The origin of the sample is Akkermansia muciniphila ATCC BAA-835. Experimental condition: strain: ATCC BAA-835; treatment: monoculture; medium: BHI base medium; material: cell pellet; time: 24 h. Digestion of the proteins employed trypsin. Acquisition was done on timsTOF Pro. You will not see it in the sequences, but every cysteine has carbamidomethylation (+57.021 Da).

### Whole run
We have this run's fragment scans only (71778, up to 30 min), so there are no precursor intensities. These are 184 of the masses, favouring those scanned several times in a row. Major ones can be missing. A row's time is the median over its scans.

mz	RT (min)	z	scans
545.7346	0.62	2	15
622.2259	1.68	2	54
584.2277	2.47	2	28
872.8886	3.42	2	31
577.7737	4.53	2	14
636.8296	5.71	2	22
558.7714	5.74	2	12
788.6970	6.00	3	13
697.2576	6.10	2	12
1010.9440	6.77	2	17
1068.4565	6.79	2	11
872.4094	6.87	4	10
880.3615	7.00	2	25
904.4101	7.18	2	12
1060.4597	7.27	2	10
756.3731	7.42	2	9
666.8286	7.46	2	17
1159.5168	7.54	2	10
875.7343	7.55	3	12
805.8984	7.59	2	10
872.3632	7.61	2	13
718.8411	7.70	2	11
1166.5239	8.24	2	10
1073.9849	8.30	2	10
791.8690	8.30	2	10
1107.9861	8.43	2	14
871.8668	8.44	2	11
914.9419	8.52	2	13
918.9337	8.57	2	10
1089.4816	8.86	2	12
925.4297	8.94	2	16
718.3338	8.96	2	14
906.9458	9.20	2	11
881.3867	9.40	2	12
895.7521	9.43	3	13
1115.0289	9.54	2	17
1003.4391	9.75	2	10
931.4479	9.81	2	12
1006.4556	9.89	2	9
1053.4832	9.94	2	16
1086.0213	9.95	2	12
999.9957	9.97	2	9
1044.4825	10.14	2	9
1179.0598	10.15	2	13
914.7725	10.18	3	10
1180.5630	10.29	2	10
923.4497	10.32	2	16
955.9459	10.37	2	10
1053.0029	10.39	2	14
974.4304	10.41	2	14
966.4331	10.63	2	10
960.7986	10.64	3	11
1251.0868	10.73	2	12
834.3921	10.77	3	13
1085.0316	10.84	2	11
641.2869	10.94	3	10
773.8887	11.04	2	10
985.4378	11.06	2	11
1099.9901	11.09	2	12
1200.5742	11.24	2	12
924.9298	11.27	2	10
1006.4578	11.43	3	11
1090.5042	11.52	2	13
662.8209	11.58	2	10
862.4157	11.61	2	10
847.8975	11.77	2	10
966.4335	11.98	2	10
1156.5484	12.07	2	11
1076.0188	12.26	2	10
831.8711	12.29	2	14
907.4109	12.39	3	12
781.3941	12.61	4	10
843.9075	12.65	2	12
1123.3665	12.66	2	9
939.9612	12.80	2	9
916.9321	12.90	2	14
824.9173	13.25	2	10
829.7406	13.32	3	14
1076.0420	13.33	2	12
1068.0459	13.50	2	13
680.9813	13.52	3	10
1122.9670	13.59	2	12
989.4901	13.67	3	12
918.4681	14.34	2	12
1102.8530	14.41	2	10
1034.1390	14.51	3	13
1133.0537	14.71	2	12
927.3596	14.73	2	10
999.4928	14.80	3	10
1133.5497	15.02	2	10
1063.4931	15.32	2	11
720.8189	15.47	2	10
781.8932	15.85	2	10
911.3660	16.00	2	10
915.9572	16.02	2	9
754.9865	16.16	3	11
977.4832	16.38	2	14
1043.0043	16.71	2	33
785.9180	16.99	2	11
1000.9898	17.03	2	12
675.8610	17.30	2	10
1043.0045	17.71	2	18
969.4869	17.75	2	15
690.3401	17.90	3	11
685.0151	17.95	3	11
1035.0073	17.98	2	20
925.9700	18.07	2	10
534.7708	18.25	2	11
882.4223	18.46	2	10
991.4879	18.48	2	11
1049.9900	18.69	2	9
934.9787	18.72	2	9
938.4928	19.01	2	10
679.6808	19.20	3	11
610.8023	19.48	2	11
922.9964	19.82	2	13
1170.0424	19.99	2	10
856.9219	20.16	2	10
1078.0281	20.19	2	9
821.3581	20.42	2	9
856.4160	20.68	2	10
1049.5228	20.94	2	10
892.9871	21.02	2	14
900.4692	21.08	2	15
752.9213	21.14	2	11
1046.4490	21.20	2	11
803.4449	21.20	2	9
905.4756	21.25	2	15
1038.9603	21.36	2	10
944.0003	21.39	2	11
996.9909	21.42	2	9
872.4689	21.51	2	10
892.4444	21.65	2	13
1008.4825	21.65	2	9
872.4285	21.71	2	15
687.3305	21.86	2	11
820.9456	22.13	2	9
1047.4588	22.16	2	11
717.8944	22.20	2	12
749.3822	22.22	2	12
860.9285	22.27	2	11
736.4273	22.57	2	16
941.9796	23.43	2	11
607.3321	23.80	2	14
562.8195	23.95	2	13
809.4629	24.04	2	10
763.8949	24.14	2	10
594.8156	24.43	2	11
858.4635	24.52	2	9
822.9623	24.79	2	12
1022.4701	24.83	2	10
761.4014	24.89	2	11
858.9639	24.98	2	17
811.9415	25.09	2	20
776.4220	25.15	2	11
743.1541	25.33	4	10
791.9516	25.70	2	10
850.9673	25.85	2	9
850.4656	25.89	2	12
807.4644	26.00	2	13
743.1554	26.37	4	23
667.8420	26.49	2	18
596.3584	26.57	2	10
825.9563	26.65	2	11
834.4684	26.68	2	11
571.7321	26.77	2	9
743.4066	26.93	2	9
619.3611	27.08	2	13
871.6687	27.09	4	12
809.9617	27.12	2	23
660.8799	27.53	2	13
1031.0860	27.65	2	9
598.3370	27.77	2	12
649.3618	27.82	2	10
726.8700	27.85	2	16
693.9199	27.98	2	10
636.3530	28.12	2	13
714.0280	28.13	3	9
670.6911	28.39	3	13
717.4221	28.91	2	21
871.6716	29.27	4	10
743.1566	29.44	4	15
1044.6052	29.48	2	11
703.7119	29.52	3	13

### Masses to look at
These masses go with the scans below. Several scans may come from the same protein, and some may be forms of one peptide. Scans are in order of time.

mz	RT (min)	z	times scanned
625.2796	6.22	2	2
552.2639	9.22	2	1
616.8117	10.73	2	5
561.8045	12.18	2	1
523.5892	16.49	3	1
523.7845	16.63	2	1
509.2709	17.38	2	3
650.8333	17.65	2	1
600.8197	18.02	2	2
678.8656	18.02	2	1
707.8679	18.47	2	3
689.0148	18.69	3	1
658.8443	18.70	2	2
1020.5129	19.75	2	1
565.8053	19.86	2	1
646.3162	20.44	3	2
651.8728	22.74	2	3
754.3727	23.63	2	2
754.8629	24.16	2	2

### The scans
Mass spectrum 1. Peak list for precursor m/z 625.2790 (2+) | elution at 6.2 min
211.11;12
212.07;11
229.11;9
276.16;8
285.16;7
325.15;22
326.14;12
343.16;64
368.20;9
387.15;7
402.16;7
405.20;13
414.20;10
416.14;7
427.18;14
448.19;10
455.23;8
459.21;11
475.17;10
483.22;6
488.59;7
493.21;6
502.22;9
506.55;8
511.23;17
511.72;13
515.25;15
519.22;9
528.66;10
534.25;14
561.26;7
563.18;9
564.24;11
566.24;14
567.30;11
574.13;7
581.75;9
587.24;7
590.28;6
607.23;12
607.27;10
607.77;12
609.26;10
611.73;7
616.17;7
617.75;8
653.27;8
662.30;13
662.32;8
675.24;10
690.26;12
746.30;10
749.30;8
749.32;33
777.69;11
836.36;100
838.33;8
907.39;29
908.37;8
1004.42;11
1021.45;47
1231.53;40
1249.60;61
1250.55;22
Labelled peaks: 836.36 [y7]; 343.16 [b3]; 1021.45 [y9]; 749.32 [y6]; 907.39 [y8]; 325.15 [b3-H2O]; 511.23 [y9²⁺]; 515.25 [y4-H2O]; 662.30 [y5]; 405.20 [y3]; 211.11 [b2-H2O]; 1004.42 [y9-NH3]; 414.20 [b4]; 502.22 [y9-H2O²⁺]; 229.11 [b2]; 276.16 [y2]; 285.16 [VNA internal]; 387.15 [EQE internal]; 483.22 [b5-H2O]
Putative peptide: EVNASSEQEEK, confident, 99%
From: Ankyrin (Amuc_1063, B2UR04)

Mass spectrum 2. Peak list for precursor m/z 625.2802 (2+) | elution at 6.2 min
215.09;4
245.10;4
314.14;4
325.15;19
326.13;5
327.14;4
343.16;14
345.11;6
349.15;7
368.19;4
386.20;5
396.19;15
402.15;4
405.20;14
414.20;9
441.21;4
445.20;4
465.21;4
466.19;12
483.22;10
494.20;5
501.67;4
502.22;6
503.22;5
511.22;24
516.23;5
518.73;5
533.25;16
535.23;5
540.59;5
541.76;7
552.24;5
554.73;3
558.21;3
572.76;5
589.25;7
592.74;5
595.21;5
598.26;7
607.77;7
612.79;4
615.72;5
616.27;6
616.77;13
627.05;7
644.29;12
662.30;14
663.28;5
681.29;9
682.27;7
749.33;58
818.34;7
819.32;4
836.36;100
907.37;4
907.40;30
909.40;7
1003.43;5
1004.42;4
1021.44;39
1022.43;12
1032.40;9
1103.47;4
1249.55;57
The same precursor as scan 1 and at about the same time. The peaks in common include that scan's b4, y3, y5, y6, y7, y8, y9 and y9²⁺.
Labelled peaks: 836.36 [y7]; 749.33 [y6]; 1249.55 [precursor]; 1021.44 [y9]; 907.40 [y8]; 511.22 [y9²⁺]; 325.15 [b3-H2O]; 533.25 [y4]; 396.19 [b4-H2O]; 343.16 [b3]; 405.20 [y3]; 662.30 [y5]; 616.77 [precursor-NH3²⁺]; 644.29 [y5-H2O]; 483.22 [b5-H2O]; 414.20 [b4]; 818.34 [y7-H2O]; 502.22 [y9-H2O²⁺]; 616.27 [precursor-H2O²⁺]; 1003.43 [y9-H2O]; 516.23 [y4-NH3]; 552.24 [y10-NH3²⁺]; 326.13 [b3-NH3]; 386.20 [a4]; 1004.42 [y9-NH3]; 445.20 [y8-H2O²⁺]
Putative peptide: EVNASSEQEEK, confident, 99%
From: Ankyrin (Amuc_1063, B2UR04)

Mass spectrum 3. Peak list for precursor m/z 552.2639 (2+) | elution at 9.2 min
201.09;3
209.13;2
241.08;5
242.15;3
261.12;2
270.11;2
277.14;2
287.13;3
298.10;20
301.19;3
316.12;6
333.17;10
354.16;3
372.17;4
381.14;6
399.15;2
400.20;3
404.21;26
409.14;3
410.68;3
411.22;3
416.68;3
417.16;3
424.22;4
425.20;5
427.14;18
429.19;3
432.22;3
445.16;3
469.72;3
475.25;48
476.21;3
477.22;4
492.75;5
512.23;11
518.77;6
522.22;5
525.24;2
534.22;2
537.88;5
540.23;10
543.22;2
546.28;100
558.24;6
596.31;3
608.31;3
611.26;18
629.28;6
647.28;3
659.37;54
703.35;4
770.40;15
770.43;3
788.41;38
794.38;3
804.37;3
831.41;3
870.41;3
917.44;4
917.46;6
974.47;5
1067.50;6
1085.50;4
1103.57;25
Labelled peaks: 546.28 [y6]; 659.37 [y7]; 475.25 [y5]; 788.41 [y8]; 404.21 [y4]; 298.10 [b3-H2O]; 427.14 [b4-H2O]; 611.26 [b6-H2O]; 770.40 [y8-H2O]; 333.17 [y3]; 540.23 [b5-H2O]; 316.12 [b3]; 629.28 [b6]; 558.24 [b5]; 917.46 [y9]; 974.47 [y10]; 372.17 [EEL internal]; 445.16 [b4]; 417.16 [a4]
Putative peptide: EGEELAAAEGK, confident, 99%
From: Ankyrin (Amuc_1063, B2UR04)

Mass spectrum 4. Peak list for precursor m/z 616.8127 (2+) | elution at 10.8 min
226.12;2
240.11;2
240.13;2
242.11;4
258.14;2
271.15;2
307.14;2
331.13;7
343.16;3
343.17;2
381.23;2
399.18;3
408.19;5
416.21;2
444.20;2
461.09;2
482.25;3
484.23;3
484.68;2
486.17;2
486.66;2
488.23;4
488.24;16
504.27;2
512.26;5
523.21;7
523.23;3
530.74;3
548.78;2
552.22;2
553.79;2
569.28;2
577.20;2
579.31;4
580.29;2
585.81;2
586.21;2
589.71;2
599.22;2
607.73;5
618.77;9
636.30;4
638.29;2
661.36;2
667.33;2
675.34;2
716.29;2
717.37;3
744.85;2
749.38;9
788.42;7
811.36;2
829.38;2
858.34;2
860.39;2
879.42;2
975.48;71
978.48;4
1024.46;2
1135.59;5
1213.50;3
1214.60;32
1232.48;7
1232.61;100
Labelled peaks: 1232.61 [precursor]; 975.48 [y8]; 488.24 [y8²⁺]; 749.38 [y6]; 523.21 [y4]; 408.19 [y3]; 636.30 [y5]; 579.31 [b5-H2O]; 484.23 [b4]; 258.14 [b2]; 580.29 [b5-NH3]; 240.13 [b2-H2O]; 307.14 [y2]
Putative peptide: EKPELLDTCK, confident, 99%
From: Arginine--tRNA ligase (argS, B2UPU8)

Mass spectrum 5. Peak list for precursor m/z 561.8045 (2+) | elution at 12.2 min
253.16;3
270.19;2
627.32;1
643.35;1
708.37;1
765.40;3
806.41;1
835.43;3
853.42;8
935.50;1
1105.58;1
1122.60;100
Labelled peaks: 1122.60 [precursor]; 853.42 [y7]; 253.16 [b2-NH3]; 270.19 [b2]; 627.32 [y5]; 643.35 [b5]; 806.41 [b6]
Putative peptide: IRPEFYAAR, confident, 99%
From: Arginine--tRNA ligase (argS, B2UPU8)

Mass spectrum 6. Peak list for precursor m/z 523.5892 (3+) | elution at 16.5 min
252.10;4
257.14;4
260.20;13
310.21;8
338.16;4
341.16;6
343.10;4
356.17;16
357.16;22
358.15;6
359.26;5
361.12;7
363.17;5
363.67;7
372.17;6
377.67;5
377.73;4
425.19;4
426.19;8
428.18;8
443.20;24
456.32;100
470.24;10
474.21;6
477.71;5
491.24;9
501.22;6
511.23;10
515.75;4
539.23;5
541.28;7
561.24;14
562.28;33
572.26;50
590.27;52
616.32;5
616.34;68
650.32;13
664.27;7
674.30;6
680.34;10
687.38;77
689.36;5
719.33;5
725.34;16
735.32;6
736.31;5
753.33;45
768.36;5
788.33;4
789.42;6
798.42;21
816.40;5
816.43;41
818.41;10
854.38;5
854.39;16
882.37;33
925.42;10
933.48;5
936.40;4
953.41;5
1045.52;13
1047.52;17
Labelled peaks: 456.32 [y4]; 687.38 [y6]; 616.34 [y5]; 590.27 [b5]; 572.26 [b5-H2O]; 753.33 [b6]; 816.43 [y7]; 882.37 [b7]; 562.28 [a5]; 443.20 [b4]; 357.16 [CPV internal]; 798.42 [y7-H2O]; 725.34 [a6]; 356.17 [b3]; 260.20 [y2]; 470.24 [CPVL internal]; 925.42 [a8]; 310.21 [PVL internal]; 372.17 [FHS internal]; 735.32 [b6-H2O]; 953.41 [b8]; 359.26 [y3]; 854.38 [a7]; 425.19 [b4-H2O]; 338.16 [b3-H2O]
Putative peptide: AFHSFYEACPVLK, confident, 99%
From: Arginine--tRNA ligase (argS, B2UPU8)

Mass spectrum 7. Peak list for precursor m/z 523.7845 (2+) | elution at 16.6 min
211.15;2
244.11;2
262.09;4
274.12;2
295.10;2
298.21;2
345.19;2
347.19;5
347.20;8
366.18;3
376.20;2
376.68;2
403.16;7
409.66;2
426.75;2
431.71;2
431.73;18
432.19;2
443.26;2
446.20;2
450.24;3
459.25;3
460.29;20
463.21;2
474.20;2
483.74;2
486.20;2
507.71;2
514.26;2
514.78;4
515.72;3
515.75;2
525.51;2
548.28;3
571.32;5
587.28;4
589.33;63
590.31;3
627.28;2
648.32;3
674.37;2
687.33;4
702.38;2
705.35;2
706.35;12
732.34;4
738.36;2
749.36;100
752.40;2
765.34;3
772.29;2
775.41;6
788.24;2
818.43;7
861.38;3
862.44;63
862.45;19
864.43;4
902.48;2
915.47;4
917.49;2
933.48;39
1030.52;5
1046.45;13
Labelled peaks: 749.36 [y6]; 589.33 [y5]; 933.48 [y8]; 460.29 [y4]; 862.45 [y7]; 431.73 [y7²⁺]; 347.20 [y3]; 403.16 [LCE internal]; 571.32 [y5-H2O]; 732.34 [y6-NH3]; 587.28 [b5]; 915.47 [y8-H2O]; 514.78 [precursor-H2O²⁺]; 366.18 [y6-H2O²⁺]; 443.26 [y4-NH3]; 274.12 [LC internal]; 474.20 [ALCE internal]; 298.21 [b3]
Putative peptide: LALCELTAR, confident, 99%
From: Arginine--tRNA ligase (argS, B2UPU8)

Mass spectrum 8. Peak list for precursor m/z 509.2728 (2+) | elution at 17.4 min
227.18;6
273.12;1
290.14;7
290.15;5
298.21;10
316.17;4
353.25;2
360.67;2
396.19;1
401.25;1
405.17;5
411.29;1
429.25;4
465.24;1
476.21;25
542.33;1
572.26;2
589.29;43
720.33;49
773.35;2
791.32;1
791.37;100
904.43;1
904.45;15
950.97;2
Labelled peaks: 791.37 [y7]; 720.33 [y6]; 589.29 [y5]; 476.21 [y4]; 904.45 [y8]; 298.21 [b3]; 290.14 [y2]; 227.18 [b2]; 405.17 [y3]; 429.25 [b4]; 572.26 [y5-NH3]; 773.35 [y7-H2O]; 360.67 [y6²⁺]; 273.12 [y2-NH3]; 542.33 [b5]; 396.19 [y7²⁺]; 401.25 [a4]
Putative peptide: LLAMLADDR, confident, 99%
From: Arginine--tRNA ligase (argS, B2UPU8)

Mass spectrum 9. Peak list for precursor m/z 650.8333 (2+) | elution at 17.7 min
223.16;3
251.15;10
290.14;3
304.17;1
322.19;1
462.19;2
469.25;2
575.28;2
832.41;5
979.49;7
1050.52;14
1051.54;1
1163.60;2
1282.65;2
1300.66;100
Labelled peaks: 1300.66 [precursor]; 1050.52 [y10]; 251.15 [b2]; 979.49 [y9]; 832.41 [y8]; 290.14 [y2]; 223.16 [a2]; 575.28 [y5]; 469.25 [b4]; 1163.60 [y11]; 462.19 [y4]; 304.17 [b3-H2O]; 322.19 [b3]
Putative peptide: HIAFGSILGDDR, confident, 99%
From: Arginine--tRNA ligase (argS, B2UPU8)

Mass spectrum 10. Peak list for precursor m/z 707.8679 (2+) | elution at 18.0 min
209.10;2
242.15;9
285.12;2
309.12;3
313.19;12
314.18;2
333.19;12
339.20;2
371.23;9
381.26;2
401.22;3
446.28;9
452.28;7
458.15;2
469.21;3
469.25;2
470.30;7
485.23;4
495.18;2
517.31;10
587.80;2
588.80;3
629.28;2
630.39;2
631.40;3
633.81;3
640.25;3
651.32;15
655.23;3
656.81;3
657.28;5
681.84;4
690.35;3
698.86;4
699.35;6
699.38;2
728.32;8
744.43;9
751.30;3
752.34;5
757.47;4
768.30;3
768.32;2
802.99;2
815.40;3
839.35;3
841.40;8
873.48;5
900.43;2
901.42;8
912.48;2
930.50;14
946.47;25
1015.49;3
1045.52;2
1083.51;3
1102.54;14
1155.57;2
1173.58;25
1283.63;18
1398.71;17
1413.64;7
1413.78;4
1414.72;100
Labelled peaks: 1414.72 [precursor]; 1173.58 [y11]; 1283.63 [y12-H2O]; 651.32 [y12²⁺]; 1102.54 [y10]; 930.50 [y8]; 333.19 [y2]; 313.19 [b3]; 517.31 [y4]; 744.43 [y6]; 446.28 [y3]; 242.15 [b2]; 699.35 [precursor-NH3²⁺]; 873.48 [y7]; 485.23 [b5]; 698.86 [precursor-H2O²⁺]; 1155.57 [y11-H2O]; 912.48 [y8-H2O]; 768.32 [b8-NH3]; 1045.52 [y9]; 630.39 [y5]
Putative peptide: LQAGDGENLAIWK, confident, 99%
From: Arginine--tRNA ligase (argS, B2UPU8)

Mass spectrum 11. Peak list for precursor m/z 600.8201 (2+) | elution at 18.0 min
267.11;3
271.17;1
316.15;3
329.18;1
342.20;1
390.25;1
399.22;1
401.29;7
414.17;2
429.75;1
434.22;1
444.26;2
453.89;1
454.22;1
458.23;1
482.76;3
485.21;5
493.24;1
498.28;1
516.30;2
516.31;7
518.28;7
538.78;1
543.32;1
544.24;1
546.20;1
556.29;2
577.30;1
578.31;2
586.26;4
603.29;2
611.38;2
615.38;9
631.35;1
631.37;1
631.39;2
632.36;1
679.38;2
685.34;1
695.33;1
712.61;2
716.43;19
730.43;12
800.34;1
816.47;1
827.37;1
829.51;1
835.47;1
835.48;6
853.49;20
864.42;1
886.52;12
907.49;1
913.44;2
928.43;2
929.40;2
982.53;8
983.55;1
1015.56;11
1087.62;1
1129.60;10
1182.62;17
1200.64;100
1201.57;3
Labelled peaks: 1200.64 [precursor]; 853.49 [y7]; 716.43 [y6]; 1129.60 [y9]; 615.38 [y5]; 982.53 [y8]; 401.29 [y3]; 516.31 [y4]; 835.48 [y7-H2O]; 485.21 [b4]; 586.26 [b5]; 316.15 [TVD internal]; 482.76 [y8-H2O²⁺]; 913.44 [b8]; 556.29 [y9-H2O²⁺]; 414.17 [FEH internal]; 271.17 [y2-NH3]; 685.34 [b6]
Putative peptide: AFEHTVDLLR, confident, 99%
From: Ankyrin (Amuc_1063, B2UR04)

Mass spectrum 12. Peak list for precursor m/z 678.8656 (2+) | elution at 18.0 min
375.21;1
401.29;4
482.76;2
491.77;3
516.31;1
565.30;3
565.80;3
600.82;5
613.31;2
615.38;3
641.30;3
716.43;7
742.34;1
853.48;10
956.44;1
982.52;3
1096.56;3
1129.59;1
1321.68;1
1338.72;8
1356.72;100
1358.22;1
Compared with scan 11, this peptide measures about 156.09 Da heavier. Recurring here: scan 11's y3, y4, y5, y6, y7, y8 and y9. Moved by the same mass: scan 11's b4 to 641.30 (b6 here), b5 to 742.34 (b7 here).
Labelled peaks: 1356.72 [precursor]; 853.48 [y7]; 716.43 [y6]; 600.82 [y10²⁺]; 401.29 [y3]; 615.38 [y5]; 641.30 [b6]; 565.80 [y9²⁺ iso1]; 565.30 [y9²⁺]; 982.52 [y8]; 491.77 [y8²⁺]; 613.31 [a6]; 482.76 [y8-H2O²⁺]; 516.31 [y4]; 375.21 [b4]; 742.34 [b7]; 956.44 [b9]; 1129.59 [y9]
Putative peptide: GVAFEHTVDLLR, confident, 99%
From: Ankyrin (Amuc_1063, B2UR04)

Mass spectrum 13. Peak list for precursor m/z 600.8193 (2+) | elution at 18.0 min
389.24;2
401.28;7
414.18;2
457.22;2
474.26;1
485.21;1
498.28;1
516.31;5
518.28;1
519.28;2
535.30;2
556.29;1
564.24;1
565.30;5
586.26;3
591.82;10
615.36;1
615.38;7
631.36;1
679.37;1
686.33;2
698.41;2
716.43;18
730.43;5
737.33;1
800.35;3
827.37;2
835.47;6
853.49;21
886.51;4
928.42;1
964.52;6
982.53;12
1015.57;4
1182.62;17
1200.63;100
The same precursor as scan 11 and at about the same time. Shared peaks include scan 11's b4, b5, y3, y4, y5, y6, y7 and y8.
Labelled peaks: 1200.63 [precursor]; 853.49 [y7]; 716.43 [y6]; 982.53 [y8]; 591.82 [precursor-H2O²⁺]; 401.28 [y3]; 615.38 [y5]; 964.52 [y8-H2O]; 835.47 [y7-H2O]; 516.31 [y4]; 565.30 [y9²⁺]; 800.35 [b7]; 586.26 [b5]; 457.22 [b8²⁺]; 698.41 [y6-H2O]; 556.29 [y9-H2O²⁺]; 485.21 [b4]
Putative peptide: AFEHTVDLLR, confident, 99%
From: Ankyrin (Amuc_1063, B2UR04)

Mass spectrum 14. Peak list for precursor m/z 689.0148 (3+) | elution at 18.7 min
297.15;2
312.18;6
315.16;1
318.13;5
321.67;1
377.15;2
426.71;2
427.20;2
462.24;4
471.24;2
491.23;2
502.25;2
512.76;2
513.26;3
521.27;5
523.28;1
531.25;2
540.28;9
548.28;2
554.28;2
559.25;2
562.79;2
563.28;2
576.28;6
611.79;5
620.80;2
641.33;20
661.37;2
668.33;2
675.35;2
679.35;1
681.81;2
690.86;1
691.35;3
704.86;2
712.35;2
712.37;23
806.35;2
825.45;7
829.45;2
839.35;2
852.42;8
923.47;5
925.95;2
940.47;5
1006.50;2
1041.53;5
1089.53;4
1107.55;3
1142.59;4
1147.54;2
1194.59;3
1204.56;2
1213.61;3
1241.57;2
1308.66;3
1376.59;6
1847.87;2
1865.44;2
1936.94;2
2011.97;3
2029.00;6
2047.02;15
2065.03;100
Labelled peaks: 2065.03 [precursor]; 712.37 [y6]; 641.33 [y5]; 540.28 [y4]; 852.42 [b8]; 825.45 [y7]; 576.28 [b6]; 312.18 [y2]; 521.27 [y9²⁺]; 318.13 [TTD internal]; 611.79 [b12-H2O²⁺]; 940.47 [y8]; 923.47 [b9]; 1041.53 [y9]; 462.24 [b9²⁺]; 1142.59 [y10]; 1107.55 [b11-H2O]; 1213.61 [y11]; 513.26 [b10²⁺ iso1]; 668.33 [b13-H2O²⁺]; 620.80 [b12²⁺]; 512.76 [b10²⁺]; 563.28 [b11²⁺]; 1006.50 [b10-H2O]; 427.20 [y3]; 554.28 [b11-H2O²⁺]; 548.28 [a6]; 1936.94 [y18]; 559.25 [b6-NH3]; 426.71 [b8²⁺]; 297.15 [b3-H2O]; 562.79 [y10-H2O²⁺]; 1847.87 [y17-H2O]
Putative peptide: KADGGFLYATTDLATLDHR, confident, 99%
From: Arginine--tRNA ligase (argS, B2UPU8)

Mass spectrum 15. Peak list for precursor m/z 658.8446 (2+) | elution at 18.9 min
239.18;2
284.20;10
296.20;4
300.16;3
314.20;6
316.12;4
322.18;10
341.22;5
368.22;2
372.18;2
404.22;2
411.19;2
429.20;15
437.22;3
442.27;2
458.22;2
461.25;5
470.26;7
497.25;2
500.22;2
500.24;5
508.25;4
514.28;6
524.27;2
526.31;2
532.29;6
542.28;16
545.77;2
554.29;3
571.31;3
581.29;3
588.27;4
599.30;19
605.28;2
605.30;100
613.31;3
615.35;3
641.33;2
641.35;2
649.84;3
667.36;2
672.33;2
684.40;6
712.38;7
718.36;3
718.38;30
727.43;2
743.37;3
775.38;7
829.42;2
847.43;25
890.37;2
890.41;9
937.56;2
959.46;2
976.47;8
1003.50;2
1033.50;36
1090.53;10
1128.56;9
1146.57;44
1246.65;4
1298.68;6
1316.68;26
Labelled peaks: 605.30 [y5]; 1146.57 [y10]; 1033.50 [y9]; 718.38 [y6]; 1316.68 [precursor]; 847.43 [y7]; 599.30 [b6]; 429.20 [LGEE internal]; 322.18 [y2]; 284.20 [b3]; 1128.56 [y10-H2O]; 976.47 [y8]; 712.38 [b7]; 470.26 [b5]; 341.22 [b4]; 508.25 [y4]; 588.27 [y5-NH3]; 581.29 [b6-H2O]; 571.31 [a6]; 649.84 [precursor-H2O²⁺]; 437.22 [y3]; 829.42 [y7-H2O]
Putative peptide: AVLGEELPADFR, confident, 99%
From: Arginine--tRNA ligase (argS, B2UPU8)

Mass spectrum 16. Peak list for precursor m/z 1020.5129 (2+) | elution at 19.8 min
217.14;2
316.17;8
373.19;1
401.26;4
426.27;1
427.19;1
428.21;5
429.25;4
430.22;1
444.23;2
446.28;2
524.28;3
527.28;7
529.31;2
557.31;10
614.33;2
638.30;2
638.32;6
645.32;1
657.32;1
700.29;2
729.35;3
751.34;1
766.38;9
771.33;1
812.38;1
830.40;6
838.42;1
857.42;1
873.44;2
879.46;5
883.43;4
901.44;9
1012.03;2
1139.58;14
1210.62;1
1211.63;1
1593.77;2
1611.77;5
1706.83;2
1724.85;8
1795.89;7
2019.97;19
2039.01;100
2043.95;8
Labelled peaks: 1139.58 [y9]; 557.31 [b5]; 901.44 [b9]; 766.38 [y6]; 316.17 [b3]; 1724.85 [y15]; 1795.89 [y16]; 638.32 [y5]; 830.40 [b8]; 879.46 [y7]; 1611.77 [y14]; 429.25 [b4]; 401.26 [a4]; 883.43 [b9-H2O]; 729.35 [b7]; 524.28 [y4]; 873.44 [a9]; 217.14 [a2]; 1593.77 [y14-H2O]; 1706.83 [y15-H2O]; 529.31 [a5]; 614.33 [b6]; 1211.63 [y10 iso1]; 426.27 [LALQ internal]; 1210.62 [y10]
Putative peptide: MLALQGDTAPYLQNSYVR, confident, 99%
From: Arginine--tRNA ligase (argS, B2UPU8)

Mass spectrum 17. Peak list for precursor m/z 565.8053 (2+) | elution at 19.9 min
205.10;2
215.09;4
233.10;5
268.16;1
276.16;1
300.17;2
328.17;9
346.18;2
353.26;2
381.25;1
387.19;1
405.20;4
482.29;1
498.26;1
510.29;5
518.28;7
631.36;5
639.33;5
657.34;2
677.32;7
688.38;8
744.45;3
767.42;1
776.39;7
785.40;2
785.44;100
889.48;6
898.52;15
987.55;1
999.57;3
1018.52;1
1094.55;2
Labelled peaks: 785.44 [y7]; 898.52 [y8]; 328.17 [b3-H2O]; 688.38 [y6]; 518.28 [y4]; 233.10 [b2]; 639.33 [PGILEE internal]; 631.36 [y5]; 510.29 [PGILE internal]; 215.09 [b2-H2O]; 405.20 [y3]; 999.57 [y9]; 205.10 [a2]; 346.18 [b3]; 767.42 [y7-H2O]; 387.19 [y3-H2O]; 381.25 [IPGI internal]; 268.16 [IPG internal]; 276.16 [y2]
Putative peptide: MTIPGILEEK, fairly confident, 90%
From: Arginine--tRNA ligase (argS, B2UPU8)

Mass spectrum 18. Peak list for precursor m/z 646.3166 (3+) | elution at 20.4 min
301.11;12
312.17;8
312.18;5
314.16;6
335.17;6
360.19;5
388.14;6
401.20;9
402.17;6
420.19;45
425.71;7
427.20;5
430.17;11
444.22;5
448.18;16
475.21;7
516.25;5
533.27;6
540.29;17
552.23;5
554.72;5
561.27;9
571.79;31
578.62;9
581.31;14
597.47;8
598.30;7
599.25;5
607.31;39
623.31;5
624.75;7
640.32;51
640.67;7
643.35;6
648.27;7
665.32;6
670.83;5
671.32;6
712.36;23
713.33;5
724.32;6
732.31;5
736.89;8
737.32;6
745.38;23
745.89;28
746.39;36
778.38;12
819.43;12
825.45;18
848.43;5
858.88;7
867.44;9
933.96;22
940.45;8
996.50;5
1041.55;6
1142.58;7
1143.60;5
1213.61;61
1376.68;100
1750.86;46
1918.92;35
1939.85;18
Relative to scan 14, this peptide measures about 128.09 Da lighter. Shared peaks include scan 14's y2, y3, y4, y6, y7, y9, y10 and y11. Moved by the same mass: scan 14's b6 to 448.18 (b5 here), b8 to 724.32 (b7 here).
Labelled peaks: 1376.68 [y12]; 1213.61 [y11]; 640.32 [precursor-H2O³⁺]; 1750.86 [y16]; 420.19 [a5]; 607.31 [y11²⁺]; 746.39 [y13²⁺ iso2]; 571.79 [y10²⁺]; 745.89 [y13²⁺ iso1]; 712.36 [y6]; 745.38 [y13²⁺]; 825.45 [y7]; 540.29 [y4]; 448.18 [b5]; 301.11 [b4]; 430.17 [b5-H2O]; 401.20 [TDLA internal]; 867.44 [y16-NH3²⁺]; 561.27 [b6]; 736.89 [y13-NH3²⁺]; 312.17 [y2]; 598.30 [y11-H2O²⁺]; 1142.58 [y10]; 533.27 [a6]; 1041.55 [y9]; 724.32 [b7]; 427.20 [y3]
Putative peptide: ADGGFLYATTDLATLDHR, confident, 99%
From: Arginine--tRNA ligase (argS, B2UPU8)

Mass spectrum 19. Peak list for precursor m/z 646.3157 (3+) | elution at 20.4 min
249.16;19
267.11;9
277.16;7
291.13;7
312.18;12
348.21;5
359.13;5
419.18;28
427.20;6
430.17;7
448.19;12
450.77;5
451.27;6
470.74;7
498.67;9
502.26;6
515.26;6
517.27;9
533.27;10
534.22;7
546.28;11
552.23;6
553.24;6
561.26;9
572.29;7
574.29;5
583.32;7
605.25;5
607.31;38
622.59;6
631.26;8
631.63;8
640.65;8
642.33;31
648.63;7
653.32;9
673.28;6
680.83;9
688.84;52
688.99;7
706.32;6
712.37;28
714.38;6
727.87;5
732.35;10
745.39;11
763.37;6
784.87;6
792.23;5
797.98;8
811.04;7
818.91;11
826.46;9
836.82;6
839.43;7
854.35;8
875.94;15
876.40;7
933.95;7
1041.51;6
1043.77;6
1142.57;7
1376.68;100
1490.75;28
The same precursor as scan 18 and at about the same time. Recurring here: scan 18's b6, y2, y3, y6, y10, y11²⁺, y12 and y13²⁺.
Labelled peaks: 1376.68 [y12]; 688.84 [y12²⁺]; 607.31 [y11²⁺]; 712.37 [y6]; 875.94 [y16²⁺]; 312.18 [y2]; 818.91 [y14²⁺]; 745.39 [y13²⁺]; 533.27 [a6]; 561.26 [b6]; 640.65 [precursor-NH3³⁺]; 1142.57 [y10]; 430.17 [b5-H2O]; 277.16 [LY internal]; 470.74 [y8²⁺]; 706.32 [b7-H2O]; 427.20 [y3]; 1041.51 [y9]
Putative peptide: ADGGFLYATTDLATLDHR, confident, 99%
From: Arginine--tRNA ligase (argS, B2UPU8)

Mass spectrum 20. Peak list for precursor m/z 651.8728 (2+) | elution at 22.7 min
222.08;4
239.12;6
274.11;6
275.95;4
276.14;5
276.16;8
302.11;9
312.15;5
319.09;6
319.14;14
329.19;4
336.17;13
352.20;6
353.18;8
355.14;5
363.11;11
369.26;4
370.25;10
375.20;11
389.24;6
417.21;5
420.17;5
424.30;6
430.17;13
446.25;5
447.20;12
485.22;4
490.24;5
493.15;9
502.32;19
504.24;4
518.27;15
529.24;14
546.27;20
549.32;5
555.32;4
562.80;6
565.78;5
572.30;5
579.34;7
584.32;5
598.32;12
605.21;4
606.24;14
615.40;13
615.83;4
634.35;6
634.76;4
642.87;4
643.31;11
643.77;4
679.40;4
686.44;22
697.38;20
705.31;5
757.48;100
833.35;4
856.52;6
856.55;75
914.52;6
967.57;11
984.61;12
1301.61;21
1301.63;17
Labelled peaks: 757.48 [y7]; 856.55 [y8]; 686.44 [y6]; 546.27 [b5]; 502.32 [y4]; 518.27 [a5]; 529.24 [b5-NH3]; 319.14 [b3]; 615.40 [y5]; 430.17 [b4-NH3]; 984.61 [y9]; 447.20 [b4]; 967.57 [y9-NH3]; 375.20 [FQV internal]; 302.11 [b3-NH3]; 276.16 [y2]; 389.24 [y3]; 642.87 [precursor-H2O²⁺]
Putative peptide: GNFQVAALLLEK, confident, 99%
From: Ankyrin (Amuc_1063, B2UR04)

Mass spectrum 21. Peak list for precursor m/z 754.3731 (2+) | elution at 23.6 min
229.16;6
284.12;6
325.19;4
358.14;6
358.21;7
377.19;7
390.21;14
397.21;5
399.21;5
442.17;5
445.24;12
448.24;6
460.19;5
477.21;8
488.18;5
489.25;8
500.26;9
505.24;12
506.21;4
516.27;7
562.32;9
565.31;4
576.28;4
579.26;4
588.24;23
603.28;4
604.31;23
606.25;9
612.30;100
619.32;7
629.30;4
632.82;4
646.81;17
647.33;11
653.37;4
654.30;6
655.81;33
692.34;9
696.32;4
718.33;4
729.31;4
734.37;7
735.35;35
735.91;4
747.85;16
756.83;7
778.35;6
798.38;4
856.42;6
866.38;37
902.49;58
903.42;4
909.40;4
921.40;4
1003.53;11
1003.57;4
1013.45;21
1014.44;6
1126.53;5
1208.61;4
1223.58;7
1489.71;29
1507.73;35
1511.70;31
Labelled peaks: 902.49 [y8]; 1507.73 [precursor]; 604.31 [y11²⁺]; 588.24 [b6-H2O]; 1003.53 [y9]; 606.25 [b6]; 692.34 [y6]; 377.19 [y3]; 448.24 [y4]; 358.14 [b4]; 488.18 [b5-NH3]; 798.38 [b8-H2O]
Putative peptide: EGNGFTPLMLAAMR, fairly confident, 90%
From: Ankyrin (Amuc_1063, B2UR04)

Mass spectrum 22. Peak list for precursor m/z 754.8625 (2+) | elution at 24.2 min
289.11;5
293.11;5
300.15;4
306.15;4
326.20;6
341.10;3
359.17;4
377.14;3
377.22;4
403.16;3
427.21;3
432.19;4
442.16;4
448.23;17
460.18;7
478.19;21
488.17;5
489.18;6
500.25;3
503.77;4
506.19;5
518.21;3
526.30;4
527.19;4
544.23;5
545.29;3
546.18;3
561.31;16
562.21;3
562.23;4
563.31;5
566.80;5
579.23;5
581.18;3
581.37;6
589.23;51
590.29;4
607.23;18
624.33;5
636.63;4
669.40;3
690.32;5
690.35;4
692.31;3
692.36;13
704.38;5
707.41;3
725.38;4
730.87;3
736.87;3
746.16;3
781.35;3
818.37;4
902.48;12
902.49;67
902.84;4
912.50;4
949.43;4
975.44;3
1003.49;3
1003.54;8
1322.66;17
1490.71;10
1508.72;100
Against scan 21, the neutral mass is about 0.98 Da heavier. Recurring here: that scan's y4, y6, y8 and y9. Shifted by that mass: that scan's b6 to 607.23.
Labelled peaks: 1508.72 [precursor]; 902.49 [y8]; 589.23 [b6-H2O]; 478.19 [a5]; 607.23 [b6]; 1322.66 [y12]; 448.23 [y4]; 561.31 [y5]; 692.36 [y6]; 1003.54 [y9]; 488.17 [b5-H2O]; 506.19 [b5]; 566.80 [y10-H2O²⁺]; 690.35 [y13²⁺]; 306.15 [GFT internal]; 377.14 [GN(deam)GF internal]; 341.10 [b4-H2O]
Putative peptide: EGN(deam)GFTPLMLAAMR, confident, 98%
From: Ankyrin (Amuc_1063, B2UR04)

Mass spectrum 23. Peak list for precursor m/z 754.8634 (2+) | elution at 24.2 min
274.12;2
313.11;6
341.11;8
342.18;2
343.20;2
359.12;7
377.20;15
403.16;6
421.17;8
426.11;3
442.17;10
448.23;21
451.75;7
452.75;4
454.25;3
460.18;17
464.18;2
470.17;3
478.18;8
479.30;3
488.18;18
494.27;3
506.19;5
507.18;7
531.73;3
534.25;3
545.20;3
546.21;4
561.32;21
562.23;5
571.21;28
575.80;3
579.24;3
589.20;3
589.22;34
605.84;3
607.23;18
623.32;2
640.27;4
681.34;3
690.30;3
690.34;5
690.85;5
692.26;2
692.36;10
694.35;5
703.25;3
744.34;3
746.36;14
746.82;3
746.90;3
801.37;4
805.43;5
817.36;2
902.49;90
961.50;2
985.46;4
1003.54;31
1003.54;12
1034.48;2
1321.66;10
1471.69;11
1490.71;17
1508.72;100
Same precursor as scan 22 and at about the same time. The peaks in common include that scan's b5, b6, y4, y5, y6, y8, y9 and y13²⁺.
Labelled peaks: 1508.72 [precursor]; 902.49 [y8]; 589.22 [b6-H2O]; 561.32 [y5]; 448.23 [y4]; 488.18 [b5-H2O]; 607.23 [b6]; 377.20 [y3]; 746.36 [precursor-NH3²⁺]; 1003.54 [y9]; 692.36 [y6]; 341.11 [b4-H2O]; 451.75 [y8²⁺]; 359.12 [b4]; 506.19 [b5]; 805.43 [y7]; 690.34 [y13²⁺]; 579.24 [a6]; 681.34 [y13-H2O²⁺]; 575.80 [y10²⁺]; 817.36 [b8]; 342.18 [PLM internal]; 274.12 [AAM internal]
Putative peptide: EGN(deam)GFTPLMLAAMR, fairly confident, 90%
From: Ankyrin (Amuc_1063, B2UR04)

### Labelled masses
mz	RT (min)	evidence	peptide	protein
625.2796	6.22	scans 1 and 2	EVNASSEQEEK	Ankyrin (B2UR04)
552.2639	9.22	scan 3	EGEELAAAEGK	Ankyrin (B2UR04)
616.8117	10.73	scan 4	EKPELLDTCK	argS
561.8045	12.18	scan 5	IRPEFYAAR	argS
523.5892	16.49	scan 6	AFHSFYEACPVLK	argS
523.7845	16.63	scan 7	LALCELTAR	argS
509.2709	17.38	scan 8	LLAMLADDR	argS
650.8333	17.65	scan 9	HIAFGSILGDDR	argS
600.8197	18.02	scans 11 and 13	AFEHTVDLLR	Ankyrin (B2UR04)
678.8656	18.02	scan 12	GVAFEHTVDLLR	Ankyrin (B2UR04)
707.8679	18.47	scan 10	LQAGDGENLAIWK	argS
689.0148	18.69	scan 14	KADGGFLYATTDLATLDHR	argS
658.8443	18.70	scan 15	AVLGEELPADFR	argS
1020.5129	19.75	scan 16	MLALQGDTAPYLQNSYVR	argS
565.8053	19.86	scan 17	MTIPGILEEK	argS
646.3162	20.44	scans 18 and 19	ADGGFLYATTDLATLDHR	argS
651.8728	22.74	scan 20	GNFQVAALLLEK	Ankyrin (B2UR04)
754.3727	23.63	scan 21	EGNGFTPLMLAAMR	Ankyrin (B2UR04)
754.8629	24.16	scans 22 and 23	EGN(deam)GFTPLMLAAMR	Ankyrin (B2UR04)

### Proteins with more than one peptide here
- Scans 1, 2, 3, 11, 12, 13, 20, 21, 22 and 23: 6 peptides of Ankyrin (Amuc_1063, B2UR04). These scans cover residues 54-64, 80-90, 177-202 and 325-336 of its 341 residues.
- Scans 4, 5, 6, 7, 8, 9, 10, 14, 15, 16, 17, 18 and 19: 12 peptides of Arginine--tRNA ligase (argS, B2UPU8). These scans cover residues 1-10, 17-28, 89-106, 206-215, 221-233, 319-337, 376-387, 459-476, 538-550 and 560-568 of its 585 residues.